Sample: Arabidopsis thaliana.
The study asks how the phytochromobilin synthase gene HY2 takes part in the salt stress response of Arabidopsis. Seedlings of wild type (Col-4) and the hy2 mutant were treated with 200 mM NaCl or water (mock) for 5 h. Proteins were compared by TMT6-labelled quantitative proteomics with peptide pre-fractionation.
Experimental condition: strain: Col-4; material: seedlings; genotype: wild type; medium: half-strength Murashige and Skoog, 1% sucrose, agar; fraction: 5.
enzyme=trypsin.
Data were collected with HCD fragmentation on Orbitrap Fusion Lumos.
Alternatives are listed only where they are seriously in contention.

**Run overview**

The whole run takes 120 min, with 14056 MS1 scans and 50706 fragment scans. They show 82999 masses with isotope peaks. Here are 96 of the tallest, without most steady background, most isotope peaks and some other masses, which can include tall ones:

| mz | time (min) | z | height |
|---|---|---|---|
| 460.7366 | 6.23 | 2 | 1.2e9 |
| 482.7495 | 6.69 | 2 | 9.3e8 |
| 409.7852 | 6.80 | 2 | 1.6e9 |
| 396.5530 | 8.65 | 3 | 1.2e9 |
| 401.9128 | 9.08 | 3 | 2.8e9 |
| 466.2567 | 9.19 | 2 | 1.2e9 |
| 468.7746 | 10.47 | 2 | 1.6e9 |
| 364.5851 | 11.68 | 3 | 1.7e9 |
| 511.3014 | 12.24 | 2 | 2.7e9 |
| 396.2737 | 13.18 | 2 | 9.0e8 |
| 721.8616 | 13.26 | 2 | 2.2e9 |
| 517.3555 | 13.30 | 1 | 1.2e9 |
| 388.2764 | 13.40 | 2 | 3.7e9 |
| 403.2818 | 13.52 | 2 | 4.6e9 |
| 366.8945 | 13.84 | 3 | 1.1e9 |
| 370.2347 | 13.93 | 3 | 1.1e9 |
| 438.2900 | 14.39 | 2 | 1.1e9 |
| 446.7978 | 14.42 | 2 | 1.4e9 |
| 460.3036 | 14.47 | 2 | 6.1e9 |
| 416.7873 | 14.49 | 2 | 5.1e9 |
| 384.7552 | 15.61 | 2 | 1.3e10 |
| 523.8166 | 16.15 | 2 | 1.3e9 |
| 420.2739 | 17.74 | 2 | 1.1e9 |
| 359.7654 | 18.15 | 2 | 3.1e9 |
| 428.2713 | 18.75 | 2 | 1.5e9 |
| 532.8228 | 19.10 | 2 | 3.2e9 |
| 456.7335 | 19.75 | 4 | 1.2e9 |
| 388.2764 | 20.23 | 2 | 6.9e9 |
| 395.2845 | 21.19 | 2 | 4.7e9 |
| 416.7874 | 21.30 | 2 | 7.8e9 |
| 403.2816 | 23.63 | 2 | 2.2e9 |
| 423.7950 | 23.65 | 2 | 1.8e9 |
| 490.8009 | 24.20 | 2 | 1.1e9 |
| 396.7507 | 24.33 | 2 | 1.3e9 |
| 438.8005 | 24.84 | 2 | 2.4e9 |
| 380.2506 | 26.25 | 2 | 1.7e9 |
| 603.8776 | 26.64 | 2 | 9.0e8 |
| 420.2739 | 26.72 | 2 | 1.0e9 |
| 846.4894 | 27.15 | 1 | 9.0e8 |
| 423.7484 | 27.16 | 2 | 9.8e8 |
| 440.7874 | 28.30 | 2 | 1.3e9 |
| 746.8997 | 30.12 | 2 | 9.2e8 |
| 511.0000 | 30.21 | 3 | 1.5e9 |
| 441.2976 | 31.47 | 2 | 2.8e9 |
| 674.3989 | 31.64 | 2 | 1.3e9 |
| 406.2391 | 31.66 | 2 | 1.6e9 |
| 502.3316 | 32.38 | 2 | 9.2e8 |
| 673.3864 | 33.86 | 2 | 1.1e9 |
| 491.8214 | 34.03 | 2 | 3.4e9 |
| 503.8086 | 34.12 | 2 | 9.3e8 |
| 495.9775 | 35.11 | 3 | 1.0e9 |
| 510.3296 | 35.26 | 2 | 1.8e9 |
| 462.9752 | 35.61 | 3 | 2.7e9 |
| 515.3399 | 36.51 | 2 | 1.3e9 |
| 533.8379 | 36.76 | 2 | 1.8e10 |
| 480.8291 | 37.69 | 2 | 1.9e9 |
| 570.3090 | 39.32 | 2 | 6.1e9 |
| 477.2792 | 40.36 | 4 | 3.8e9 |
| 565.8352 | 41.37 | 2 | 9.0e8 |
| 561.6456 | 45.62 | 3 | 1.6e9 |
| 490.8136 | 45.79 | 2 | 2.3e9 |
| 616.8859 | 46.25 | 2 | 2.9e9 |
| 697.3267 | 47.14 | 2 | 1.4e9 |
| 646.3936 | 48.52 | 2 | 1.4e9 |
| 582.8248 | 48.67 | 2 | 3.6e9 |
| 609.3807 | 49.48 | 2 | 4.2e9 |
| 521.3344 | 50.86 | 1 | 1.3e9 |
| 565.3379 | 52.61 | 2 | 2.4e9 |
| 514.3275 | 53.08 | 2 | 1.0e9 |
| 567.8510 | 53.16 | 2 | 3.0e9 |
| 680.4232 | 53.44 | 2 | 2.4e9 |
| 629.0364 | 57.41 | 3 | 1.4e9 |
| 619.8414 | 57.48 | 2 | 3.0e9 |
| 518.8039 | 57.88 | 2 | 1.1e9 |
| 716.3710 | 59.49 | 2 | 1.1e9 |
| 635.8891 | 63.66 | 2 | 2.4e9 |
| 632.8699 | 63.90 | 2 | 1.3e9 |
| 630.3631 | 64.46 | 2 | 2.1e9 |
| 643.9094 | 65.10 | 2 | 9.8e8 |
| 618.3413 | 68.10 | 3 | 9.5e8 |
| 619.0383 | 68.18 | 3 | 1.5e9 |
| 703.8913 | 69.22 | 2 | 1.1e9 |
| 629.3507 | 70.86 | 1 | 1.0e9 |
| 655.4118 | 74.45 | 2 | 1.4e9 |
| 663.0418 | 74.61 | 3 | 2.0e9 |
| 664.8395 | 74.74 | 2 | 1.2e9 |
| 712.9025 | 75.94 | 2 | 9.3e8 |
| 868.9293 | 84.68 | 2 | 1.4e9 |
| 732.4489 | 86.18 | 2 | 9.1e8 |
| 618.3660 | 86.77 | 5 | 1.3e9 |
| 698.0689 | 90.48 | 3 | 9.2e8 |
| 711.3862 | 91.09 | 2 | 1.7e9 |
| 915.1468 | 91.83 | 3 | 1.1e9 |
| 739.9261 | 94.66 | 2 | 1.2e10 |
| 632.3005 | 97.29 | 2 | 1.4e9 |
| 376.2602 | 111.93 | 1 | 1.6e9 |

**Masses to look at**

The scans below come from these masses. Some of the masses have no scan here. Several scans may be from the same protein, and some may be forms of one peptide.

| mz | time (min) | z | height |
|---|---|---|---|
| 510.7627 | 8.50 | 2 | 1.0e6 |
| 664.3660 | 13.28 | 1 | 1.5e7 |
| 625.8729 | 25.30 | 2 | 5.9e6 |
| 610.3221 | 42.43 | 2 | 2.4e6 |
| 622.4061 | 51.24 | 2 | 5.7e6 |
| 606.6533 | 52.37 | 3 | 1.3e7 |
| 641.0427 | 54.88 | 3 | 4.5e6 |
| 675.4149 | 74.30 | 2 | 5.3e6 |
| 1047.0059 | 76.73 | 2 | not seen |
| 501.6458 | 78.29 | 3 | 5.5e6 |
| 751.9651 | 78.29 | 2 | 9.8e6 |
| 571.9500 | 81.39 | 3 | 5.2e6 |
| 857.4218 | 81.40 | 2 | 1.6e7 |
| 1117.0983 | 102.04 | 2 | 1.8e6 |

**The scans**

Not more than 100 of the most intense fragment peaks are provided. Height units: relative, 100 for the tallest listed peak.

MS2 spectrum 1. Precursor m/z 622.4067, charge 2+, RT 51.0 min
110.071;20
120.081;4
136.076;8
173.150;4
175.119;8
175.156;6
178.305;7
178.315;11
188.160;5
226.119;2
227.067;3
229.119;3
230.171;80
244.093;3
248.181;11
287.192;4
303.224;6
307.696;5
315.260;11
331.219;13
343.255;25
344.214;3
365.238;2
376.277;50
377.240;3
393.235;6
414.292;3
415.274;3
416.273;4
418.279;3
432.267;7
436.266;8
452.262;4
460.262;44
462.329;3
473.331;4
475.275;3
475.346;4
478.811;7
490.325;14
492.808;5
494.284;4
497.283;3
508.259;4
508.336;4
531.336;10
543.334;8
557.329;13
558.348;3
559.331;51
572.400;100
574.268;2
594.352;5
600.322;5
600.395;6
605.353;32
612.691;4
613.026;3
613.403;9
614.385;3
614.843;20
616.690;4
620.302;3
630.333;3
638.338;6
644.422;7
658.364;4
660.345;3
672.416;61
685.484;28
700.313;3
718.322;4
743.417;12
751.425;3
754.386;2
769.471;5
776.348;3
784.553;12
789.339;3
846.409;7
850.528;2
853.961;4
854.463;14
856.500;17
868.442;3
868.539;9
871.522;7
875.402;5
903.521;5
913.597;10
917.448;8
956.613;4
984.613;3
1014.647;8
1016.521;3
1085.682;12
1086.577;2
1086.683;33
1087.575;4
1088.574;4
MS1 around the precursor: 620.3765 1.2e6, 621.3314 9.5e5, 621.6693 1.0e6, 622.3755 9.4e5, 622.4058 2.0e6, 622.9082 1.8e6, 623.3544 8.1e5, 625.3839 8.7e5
Peptide call: [TMT6plex]-TEVLPVK[TMT6plex]
Est. probability: 99%
Not ruled out: none
Ion assignments: 229.119 internal-EV, 230.171 whole tag, 303.224 a1, 331.219 b1, 376.277 y1, 432.267 a2, 460.262 b2, 475.346 y2, 531.336 a3, 559.331 b3, 572.400 y3, 613.403 precursor-H2O(2+), 644.422 a4, 672.416 b4, 685.484 y4, 769.471 b5, 784.553 y5, 850.528 b6-H2O, 868.539 b6, 913.597 y6

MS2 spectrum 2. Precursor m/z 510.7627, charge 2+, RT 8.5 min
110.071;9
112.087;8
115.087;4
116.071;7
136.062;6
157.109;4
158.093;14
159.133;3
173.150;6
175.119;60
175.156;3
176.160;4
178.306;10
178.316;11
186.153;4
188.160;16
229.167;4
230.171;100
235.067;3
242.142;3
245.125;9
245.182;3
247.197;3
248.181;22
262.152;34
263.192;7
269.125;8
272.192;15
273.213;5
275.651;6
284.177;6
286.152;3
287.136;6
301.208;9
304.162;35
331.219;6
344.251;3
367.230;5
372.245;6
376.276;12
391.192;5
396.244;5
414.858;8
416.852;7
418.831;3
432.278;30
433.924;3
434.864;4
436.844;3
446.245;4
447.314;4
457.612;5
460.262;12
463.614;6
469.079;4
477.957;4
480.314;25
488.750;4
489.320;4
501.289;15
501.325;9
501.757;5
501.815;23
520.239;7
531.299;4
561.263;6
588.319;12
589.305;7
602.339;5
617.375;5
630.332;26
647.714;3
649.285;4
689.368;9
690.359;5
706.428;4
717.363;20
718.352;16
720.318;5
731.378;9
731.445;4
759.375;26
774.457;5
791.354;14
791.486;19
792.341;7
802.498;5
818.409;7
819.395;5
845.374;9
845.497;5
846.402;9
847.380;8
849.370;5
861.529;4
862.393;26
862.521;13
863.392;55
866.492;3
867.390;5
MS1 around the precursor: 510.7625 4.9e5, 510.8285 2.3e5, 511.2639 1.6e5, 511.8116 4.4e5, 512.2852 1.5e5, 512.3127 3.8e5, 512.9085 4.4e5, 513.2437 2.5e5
Peptide call: [TMT6plex]-AAEEESR
Est. probability: 99%
Not ruled out: none
Ion assignments: 112.087 imm R-NH3, 157.109 y1-H2O, 158.093 y1-NH3, 175.119 y1, 230.171 whole tag, 245.125 y2-NH3, 262.152 y2, 273.213 a1, 301.208 b1, 344.251 a2, 372.245 b2, 391.192 y3, 501.289 b3, 501.757 precursor-H2O(2+), 520.239 y4, 602.339 a4, 630.332 b4, 649.285 y5, 720.318 y6, 731.378 a5, 759.375 b5, 818.409 a6, 846.402 b6

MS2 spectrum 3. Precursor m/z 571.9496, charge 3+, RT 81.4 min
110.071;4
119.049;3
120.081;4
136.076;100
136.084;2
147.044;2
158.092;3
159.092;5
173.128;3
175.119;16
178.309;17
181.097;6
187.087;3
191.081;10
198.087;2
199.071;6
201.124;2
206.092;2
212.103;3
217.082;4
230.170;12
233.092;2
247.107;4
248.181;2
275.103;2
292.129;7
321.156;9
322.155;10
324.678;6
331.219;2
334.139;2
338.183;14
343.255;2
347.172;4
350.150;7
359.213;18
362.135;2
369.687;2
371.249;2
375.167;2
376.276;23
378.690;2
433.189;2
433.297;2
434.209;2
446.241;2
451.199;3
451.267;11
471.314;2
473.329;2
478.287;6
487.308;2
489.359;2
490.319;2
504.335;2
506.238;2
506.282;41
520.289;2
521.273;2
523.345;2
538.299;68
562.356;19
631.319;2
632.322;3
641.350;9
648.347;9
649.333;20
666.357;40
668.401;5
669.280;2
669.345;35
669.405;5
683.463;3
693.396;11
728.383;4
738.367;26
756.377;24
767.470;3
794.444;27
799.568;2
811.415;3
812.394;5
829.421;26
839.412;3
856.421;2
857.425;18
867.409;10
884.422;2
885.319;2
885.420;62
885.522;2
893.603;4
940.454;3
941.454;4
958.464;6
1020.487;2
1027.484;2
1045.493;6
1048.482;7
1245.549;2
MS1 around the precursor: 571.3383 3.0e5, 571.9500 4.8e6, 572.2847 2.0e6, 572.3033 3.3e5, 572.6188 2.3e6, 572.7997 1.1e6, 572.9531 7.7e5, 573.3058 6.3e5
Peptide call: [TMT6plex]-EFYSEYQSLYR
Est. probability: 99%
Not ruled out: none
Ion assignments: 120.081 imm F, 136.076 imm Y, 158.092 y1-NH3, 173.128 internal-SL-CO, 175.119 y1, 199.071 internal-SE-H2O, 201.124 internal-SL, 217.082 internal-SE, 230.170 whole tag, 292.129 internal-YQ, 321.156 y2-NH3, 324.678 y5-H2O(2+), 331.219 a1, 338.183 y2, 359.213 b1, 451.267 y3, 478.287 a2, 506.282 b2, 520.289 y4-H2O, 521.273 y4-NH3, 538.299 y4, 641.350 a3, 648.347 y5-H2O, 649.333 y5-NH3, 666.357 y5, 669.345 b3, 728.383 a4, 738.367 b4-H2O, 756.377 b4, 811.415 y6-H2O, 812.394 y6-NH3, 829.421 y6, 857.425 precursor(2+), 867.409 b5-H2O, 885.420 b5, 940.454 y7-H2O, 941.454 y7-H2O M+1, 958.464 y7, 1020.487 a6, 1027.484 y8-H2O, 1045.493 y8, 1048.482 b6

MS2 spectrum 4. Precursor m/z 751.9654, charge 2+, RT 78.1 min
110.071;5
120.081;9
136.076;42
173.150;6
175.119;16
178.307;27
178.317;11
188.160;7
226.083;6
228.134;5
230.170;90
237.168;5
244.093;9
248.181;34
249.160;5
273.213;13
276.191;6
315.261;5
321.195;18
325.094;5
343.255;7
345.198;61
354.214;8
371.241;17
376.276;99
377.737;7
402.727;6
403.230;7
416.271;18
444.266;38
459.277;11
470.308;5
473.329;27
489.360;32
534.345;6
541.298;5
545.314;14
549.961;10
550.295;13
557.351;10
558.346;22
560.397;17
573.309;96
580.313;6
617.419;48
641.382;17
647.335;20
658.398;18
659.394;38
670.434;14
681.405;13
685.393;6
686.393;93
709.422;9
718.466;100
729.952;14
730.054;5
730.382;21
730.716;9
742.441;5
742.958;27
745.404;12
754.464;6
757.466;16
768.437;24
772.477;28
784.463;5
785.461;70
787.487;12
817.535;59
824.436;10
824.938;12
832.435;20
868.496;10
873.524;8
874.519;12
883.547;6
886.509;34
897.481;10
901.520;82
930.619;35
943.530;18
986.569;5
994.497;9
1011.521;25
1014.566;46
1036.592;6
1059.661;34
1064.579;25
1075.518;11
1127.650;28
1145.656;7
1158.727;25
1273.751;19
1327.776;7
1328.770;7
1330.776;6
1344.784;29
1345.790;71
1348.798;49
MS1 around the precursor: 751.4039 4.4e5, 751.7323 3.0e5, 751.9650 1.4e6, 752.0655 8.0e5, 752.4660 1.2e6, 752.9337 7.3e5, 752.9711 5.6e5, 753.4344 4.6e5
Peptide call: [TMT6plex]-DVELVTGALK[TMT6plex]
Est. probability: 99%
Not ruled out: none
Ion assignments: 230.170 whole tag, 345.198 b1, 376.276 y1, 416.271 a2, 444.266 b2, 489.360 y2, 545.314 a3, 560.397 y3, 573.309 b3, 617.419 y4, 658.398 a4, 686.393 b4, 718.466 y5, 742.958 precursor-H2O(2+), 757.466 a5, 785.461 b5, 817.535 y6, 868.496 b6-H2O, 886.509 b6, 930.619 y7, 943.530 b7, 986.569 a8, 1014.566 b8, 1059.661 y8, 1127.650 b9, 1158.727 y9

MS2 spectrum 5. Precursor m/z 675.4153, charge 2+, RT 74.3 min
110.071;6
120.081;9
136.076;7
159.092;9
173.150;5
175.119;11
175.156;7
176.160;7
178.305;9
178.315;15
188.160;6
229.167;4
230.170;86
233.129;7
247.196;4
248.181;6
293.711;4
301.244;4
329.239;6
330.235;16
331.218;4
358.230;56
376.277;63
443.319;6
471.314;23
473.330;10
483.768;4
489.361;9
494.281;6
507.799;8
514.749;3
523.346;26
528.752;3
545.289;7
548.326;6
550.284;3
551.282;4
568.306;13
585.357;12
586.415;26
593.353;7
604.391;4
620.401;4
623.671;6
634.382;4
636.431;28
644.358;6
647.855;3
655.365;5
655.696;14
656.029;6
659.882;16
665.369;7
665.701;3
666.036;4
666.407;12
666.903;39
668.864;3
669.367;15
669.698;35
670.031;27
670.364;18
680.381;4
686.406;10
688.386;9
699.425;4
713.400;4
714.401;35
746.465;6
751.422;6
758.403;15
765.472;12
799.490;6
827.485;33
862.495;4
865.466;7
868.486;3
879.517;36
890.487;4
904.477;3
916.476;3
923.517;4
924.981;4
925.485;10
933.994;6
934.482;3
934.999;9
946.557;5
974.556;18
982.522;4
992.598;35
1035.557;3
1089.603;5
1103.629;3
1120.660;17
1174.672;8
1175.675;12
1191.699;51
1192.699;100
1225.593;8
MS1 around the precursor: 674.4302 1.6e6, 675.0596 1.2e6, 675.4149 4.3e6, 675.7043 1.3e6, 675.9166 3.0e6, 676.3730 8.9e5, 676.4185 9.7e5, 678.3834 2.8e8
Peptide call: [TMT6plex]-QINELFK[TMT6plex]
Est. probability: 99%
Not ruled out: none
Ion assignments: 120.081 imm F, 230.170 whole tag, 330.235 a1, 358.230 b1, 376.277 y1, 443.319 a2, 471.314 b2, 523.346 y2, 585.357 b3, 636.431 y3, 666.407 precursor-H2O(2+), 666.903 precursor-NH3(2+), 686.406 a4, 714.401 b4, 765.472 y4, 799.490 a5, 827.485 b5, 862.495 y5-NH3, 879.517 y5, 946.557 a6, 974.556 b6, 992.598 y6

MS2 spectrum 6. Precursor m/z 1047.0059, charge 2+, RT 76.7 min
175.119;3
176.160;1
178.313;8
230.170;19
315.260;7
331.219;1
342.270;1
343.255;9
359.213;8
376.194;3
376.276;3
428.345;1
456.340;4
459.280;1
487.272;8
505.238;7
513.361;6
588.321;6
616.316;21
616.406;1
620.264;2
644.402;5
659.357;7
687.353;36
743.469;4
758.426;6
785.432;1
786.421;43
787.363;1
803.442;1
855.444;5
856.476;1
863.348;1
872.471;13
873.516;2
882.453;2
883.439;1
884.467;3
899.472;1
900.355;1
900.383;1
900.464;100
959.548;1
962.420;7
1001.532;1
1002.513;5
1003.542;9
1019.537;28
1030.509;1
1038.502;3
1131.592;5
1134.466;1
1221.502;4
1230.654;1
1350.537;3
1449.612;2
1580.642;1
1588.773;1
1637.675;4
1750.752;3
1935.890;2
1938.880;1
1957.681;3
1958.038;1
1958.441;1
Peptide call: [TMT6plex]-ILGMVESGDVNEDESNR
Est. probability: 99%
Not ruled out: none
Ion assignments: 175.119 y1, 230.170 whole tag, 315.260 a1, 343.255 b1, 376.194 y3, 428.345 a2, 456.340 b2, 505.238 y4, 513.361 b3, 616.406 a4, 620.264 y5, 644.402 b4, 743.469 b5, 863.348 y7, 959.548 b7, 962.420 y8, 1038.502 precursor-NH3(2+), 1131.592 b9, 1134.466 y10, 1221.502 y11, 1230.654 b10, 1350.537 y12, 1449.612 y13, 1580.642 y14, 1588.773 b13, 1637.675 y15, 1750.752 y16

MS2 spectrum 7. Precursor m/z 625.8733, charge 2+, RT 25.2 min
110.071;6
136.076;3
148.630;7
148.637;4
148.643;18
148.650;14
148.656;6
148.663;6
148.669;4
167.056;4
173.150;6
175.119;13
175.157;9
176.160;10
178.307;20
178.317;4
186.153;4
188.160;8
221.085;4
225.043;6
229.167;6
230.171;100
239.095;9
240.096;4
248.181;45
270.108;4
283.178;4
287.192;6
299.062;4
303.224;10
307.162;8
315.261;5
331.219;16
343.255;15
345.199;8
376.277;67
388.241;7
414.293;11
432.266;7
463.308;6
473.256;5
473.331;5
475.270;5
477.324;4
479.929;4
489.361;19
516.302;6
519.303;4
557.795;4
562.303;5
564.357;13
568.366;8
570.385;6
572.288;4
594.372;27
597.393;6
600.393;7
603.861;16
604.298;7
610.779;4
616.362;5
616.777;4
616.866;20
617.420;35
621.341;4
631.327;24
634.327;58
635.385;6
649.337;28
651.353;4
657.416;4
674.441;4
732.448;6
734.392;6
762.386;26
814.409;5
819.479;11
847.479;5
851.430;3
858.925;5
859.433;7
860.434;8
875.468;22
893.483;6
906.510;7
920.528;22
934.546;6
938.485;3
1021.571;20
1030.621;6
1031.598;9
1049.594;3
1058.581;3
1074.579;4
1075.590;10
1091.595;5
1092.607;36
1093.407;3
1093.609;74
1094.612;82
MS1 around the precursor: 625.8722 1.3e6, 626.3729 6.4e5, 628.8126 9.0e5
Peptide call: [TMT6plex]-TTSDQLK[TMT6plex]
Est. probability: 99%
Not ruled out: none
Ion assignments: 230.171 whole tag, 303.224 a1, 331.219 b1, 376.277 y1, 432.266 b2, 489.361 y2, 519.303 b3, 600.393 y3-NH3, 616.866 precursor-H2O(2+), 617.420 y3, 634.327 b4, 732.448 y4, 734.392 a5, 762.386 b5, 819.479 y5, 847.479 a6, 875.468 b6, 920.528 y6

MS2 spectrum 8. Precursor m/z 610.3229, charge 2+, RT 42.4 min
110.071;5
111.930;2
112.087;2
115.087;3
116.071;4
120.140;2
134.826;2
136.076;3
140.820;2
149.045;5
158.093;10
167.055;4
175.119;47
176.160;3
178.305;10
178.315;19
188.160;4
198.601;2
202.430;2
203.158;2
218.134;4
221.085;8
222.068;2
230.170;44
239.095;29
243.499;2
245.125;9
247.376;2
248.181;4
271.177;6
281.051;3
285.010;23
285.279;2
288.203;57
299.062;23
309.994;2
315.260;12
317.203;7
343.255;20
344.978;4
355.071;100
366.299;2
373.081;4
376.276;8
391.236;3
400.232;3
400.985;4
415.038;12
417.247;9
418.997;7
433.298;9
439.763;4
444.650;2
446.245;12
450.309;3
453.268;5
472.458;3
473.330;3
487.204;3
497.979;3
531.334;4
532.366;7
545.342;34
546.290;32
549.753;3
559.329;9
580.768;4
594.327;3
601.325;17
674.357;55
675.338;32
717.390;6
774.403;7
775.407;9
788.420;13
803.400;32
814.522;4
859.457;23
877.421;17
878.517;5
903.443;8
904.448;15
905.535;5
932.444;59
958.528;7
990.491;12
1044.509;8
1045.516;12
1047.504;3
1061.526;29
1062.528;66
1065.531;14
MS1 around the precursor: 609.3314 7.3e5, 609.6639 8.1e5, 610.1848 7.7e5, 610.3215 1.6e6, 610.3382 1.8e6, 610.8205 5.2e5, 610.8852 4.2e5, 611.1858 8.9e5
Peptide call: [TMT6plex]-SELDEELR
Est. probability: 99%
Not ruled out: none
Ion assignments: 112.087 imm R-NH3, 158.093 y1-NH3, 175.119 y1, 230.170 whole tag, 271.177 y2-NH3, 288.203 y2, 317.203 b1, 417.247 y3, 446.245 b2, 487.204 internal-ELDE, 531.334 a3, 546.290 y4, 559.329 b3, 674.357 b4, 774.403 y6, 775.407 a5, 803.400 b5, 903.443 y7, 904.448 a6, 932.444 b6
Probably co-isolated: [TMT6plex]-IC[Carbamidomethyl]GDIAVSR, 2+, precursor 610.34. Ions: 545.342 y5, 675.338 b4, 717.390 y7, 788.420 b5, 859.457 b6, 877.421 y8, 958.528 b7

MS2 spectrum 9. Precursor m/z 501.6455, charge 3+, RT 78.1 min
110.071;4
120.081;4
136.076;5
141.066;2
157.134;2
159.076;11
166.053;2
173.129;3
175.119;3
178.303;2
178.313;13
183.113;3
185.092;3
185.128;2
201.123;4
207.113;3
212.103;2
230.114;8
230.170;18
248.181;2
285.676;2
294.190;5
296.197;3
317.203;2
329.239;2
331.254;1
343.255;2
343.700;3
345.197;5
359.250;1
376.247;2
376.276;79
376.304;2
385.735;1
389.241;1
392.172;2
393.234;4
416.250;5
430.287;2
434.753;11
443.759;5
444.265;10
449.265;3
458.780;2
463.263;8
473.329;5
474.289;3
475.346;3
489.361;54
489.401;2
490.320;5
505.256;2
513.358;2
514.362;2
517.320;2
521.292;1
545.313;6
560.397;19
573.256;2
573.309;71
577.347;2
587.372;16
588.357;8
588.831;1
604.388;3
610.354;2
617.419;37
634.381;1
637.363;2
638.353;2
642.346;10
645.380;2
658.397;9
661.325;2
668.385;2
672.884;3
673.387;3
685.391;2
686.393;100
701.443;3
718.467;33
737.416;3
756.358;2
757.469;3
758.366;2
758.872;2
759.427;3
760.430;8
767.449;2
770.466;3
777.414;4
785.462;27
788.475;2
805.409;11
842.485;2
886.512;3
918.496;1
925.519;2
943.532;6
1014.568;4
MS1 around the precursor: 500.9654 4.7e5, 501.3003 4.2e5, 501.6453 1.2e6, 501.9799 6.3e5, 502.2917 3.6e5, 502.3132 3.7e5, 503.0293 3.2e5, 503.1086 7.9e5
Same neutral mass as scan 4, in a different charge state and at about the same time. The peaks in common include that scan's b6, b7, b8, y1, y2, y3, y4 and y5.
Peptide call: [TMT6plex]-DVELVTGALK[TMT6plex]
Est. probability: 99%
Not ruled out: none
Ion assignments: 141.066 internal-TG-H2O, 157.134 internal-AL-CO, 159.076 internal-TG, 173.129 internal-VT-CO, 183.113 internal-VT-H2O, 185.128 internal-AL, 201.123 internal-VT, 212.103 internal-TGA-H2O, 230.114 internal-TGA, 230.170 whole tag, 317.203 a1, 345.197 b1, 359.250 y1-NH3, 376.276 y1, 444.265 b2, 489.361 y2, 545.313 a3, 560.397 y3, 573.309 b3, 617.419 y4, 658.397 a4, 668.385 b4-H2O, 686.393 b4, 701.443 y5-NH3, 718.467 y5, 757.469 a5, 767.449 b5-H2O, 785.462 b5, 886.512 b6, 925.519 b7-H2O, 943.532 b7, 1014.568 b8
Probably co-isolated: [TMT6plex]-SISAISLEVK[TMT6plex], 3+, precursor 502.32. Ions: 430.287 b2, 475.346 y2, 517.320 b3, 588.357 b4, 604.388 y3, 788.475 b6

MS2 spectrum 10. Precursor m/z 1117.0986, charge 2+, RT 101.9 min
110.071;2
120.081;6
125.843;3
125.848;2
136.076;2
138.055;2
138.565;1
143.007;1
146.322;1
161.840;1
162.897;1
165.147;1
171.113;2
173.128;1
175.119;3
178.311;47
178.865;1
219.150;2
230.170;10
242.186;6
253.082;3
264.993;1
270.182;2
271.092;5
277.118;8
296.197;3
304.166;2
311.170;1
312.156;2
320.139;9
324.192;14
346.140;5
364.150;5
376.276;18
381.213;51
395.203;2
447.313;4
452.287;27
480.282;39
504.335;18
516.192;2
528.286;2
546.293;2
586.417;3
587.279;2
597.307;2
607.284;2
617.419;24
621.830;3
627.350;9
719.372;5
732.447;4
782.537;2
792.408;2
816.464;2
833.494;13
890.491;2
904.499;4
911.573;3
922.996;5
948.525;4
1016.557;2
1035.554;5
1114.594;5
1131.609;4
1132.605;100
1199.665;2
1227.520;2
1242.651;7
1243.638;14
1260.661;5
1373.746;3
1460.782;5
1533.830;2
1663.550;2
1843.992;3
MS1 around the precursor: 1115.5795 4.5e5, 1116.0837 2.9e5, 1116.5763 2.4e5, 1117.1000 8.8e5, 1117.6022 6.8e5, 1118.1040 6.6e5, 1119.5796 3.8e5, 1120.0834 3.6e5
Peptide call: not identified

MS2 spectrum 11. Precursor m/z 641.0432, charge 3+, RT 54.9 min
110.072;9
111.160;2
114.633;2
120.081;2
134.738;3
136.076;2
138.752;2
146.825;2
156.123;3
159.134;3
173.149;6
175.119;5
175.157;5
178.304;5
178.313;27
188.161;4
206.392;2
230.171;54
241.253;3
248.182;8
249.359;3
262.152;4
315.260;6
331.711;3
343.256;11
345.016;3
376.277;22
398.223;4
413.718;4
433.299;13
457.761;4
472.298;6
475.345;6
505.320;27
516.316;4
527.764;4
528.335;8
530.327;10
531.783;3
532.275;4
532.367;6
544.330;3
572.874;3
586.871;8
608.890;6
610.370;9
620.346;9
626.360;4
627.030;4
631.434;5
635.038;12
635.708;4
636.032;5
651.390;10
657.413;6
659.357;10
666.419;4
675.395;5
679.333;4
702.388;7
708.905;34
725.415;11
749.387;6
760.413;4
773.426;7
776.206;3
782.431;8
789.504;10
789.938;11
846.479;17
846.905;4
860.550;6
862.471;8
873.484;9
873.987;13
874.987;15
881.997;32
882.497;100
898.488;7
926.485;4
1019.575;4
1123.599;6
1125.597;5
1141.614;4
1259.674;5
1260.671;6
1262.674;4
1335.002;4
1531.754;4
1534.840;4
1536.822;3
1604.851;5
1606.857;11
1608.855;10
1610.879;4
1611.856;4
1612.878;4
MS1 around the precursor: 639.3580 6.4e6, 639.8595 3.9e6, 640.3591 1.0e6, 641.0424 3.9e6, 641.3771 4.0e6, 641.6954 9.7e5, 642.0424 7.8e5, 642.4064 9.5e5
Peptide call: [TMT6plex]-LETEK[TMT6plex]LEDEK[TMT6plex]
Est. probability: 99%
Not ruled out: none
Ion assignments: 230.171 whole tag, 315.260 a1, 343.256 b1, 376.277 y1, 472.298 b2, 505.320 y2, 530.327 b5(2+), 586.871 b6(2+), 610.370 y6(2+), 620.346 y3, 635.038 precursor-H2O(3+), 651.390 b7(2+), 702.388 b4, 708.905 b8(2+), 725.415 y8(2+), 749.387 y4, 773.426 b9(2+), 789.938 y9(2+), 862.471 y5

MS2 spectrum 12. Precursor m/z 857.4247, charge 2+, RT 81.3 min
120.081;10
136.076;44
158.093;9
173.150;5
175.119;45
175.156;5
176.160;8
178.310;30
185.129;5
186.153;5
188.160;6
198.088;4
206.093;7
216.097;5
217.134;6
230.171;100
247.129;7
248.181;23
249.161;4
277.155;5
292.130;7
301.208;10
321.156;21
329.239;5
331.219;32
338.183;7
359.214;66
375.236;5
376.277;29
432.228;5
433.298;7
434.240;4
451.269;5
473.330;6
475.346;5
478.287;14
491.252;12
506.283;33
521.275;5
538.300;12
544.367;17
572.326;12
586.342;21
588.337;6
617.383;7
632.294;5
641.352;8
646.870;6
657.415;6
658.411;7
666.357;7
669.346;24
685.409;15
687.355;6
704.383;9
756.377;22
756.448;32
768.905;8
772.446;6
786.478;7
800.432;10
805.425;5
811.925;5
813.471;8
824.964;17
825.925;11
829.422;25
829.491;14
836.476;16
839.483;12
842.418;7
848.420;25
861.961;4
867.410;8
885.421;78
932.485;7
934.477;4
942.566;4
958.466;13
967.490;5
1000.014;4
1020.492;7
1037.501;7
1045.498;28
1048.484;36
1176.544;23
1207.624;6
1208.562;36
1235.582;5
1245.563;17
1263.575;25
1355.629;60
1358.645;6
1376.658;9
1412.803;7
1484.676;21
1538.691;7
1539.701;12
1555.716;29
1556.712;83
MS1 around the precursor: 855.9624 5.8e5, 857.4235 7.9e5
The same neutral mass as scan 3, at another charge and at about the same time. The peaks in common include scan 3's y1, y2, y3, y4, y5, y6, y7 and y8.
Peptide call: [TMT6plex]-EFYSEYQSLYR
Est. probability: 99%
Not ruled out: none
Ion assignments: 120.081 imm F, 136.076 imm Y, 158.093 y1-NH3, 175.119 y1, 198.088 internal-QS-H2O, 216.097 internal-QS, 230.171 whole tag, 249.161 internal-LY-CO, 277.155 internal-LY, 292.130 internal-YQ, 321.156 y2-NH3, 331.219 a1, 338.183 y2, 359.214 b1, 434.240 y3-NH3, 451.269 y3, 478.287 a2, 506.283 b2, 521.275 y4-NH3, 538.300 y4, 641.352 a3, 666.357 y5, 669.346 b3, 756.377 b4, 829.422 y6, 848.420 precursor-H2O(2+), 867.410 b5-H2O, 885.421 b5, 958.466 y7, 1020.492 a6, 1045.498 y8, 1048.484 b6, 1176.544 b7, 1208.562 y9, 1235.582 a8, 1245.563 b8-H2O, 1263.575 b8, 1355.629 y10, 1358.645 b9-H2O, 1376.658 b9

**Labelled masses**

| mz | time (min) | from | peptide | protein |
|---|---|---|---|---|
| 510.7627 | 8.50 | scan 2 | [TMT6plex]-AAEEESR | CIP1 |
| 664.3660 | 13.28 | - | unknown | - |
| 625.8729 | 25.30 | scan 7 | [TMT6plex]-TTSDQLK[TMT6plex] | CIP1 |
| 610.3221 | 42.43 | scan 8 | [TMT6plex]-SELDEELR | CIP1 |
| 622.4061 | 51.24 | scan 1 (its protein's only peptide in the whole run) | [TMT6plex]-TEVLPVK[TMT6plex] | DPL1 (rests on one peptide) |
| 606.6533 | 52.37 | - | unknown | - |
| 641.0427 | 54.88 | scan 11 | [TMT6plex]-LETEK[TMT6plex]LEDEK[TMT6plex] | CIP1 |
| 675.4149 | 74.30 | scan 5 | [TMT6plex]-QINELFK[TMT6plex] | CIP1 |
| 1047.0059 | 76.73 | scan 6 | [TMT6plex]-ILGMVESGDVNEDESNR | CIP1 |
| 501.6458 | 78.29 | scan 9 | [TMT6plex]-DVELVTGALK[TMT6plex] | CIP1 |
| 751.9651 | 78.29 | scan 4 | [TMT6plex]-DVELVTGALK[TMT6plex] | CIP1 |
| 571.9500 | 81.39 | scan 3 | [TMT6plex]-EFYSEYQSLYR | CIP1 |
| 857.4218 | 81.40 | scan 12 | [TMT6plex]-EFYSEYQSLYR | CIP1 |
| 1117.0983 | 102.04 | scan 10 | unknown | - |

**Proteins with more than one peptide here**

- Scans 2, 3, 4, 5, 6, 7, 8, 9, 11 and 12: 8 peptides of COP1-interactive protein 1 (CIP1, F4JZY1). These scans cover residues 40-56, 65-75, 123-132, 182-191, 252-258, 967-973, 1233-1240 and 1325-1331 of its 1586 residues.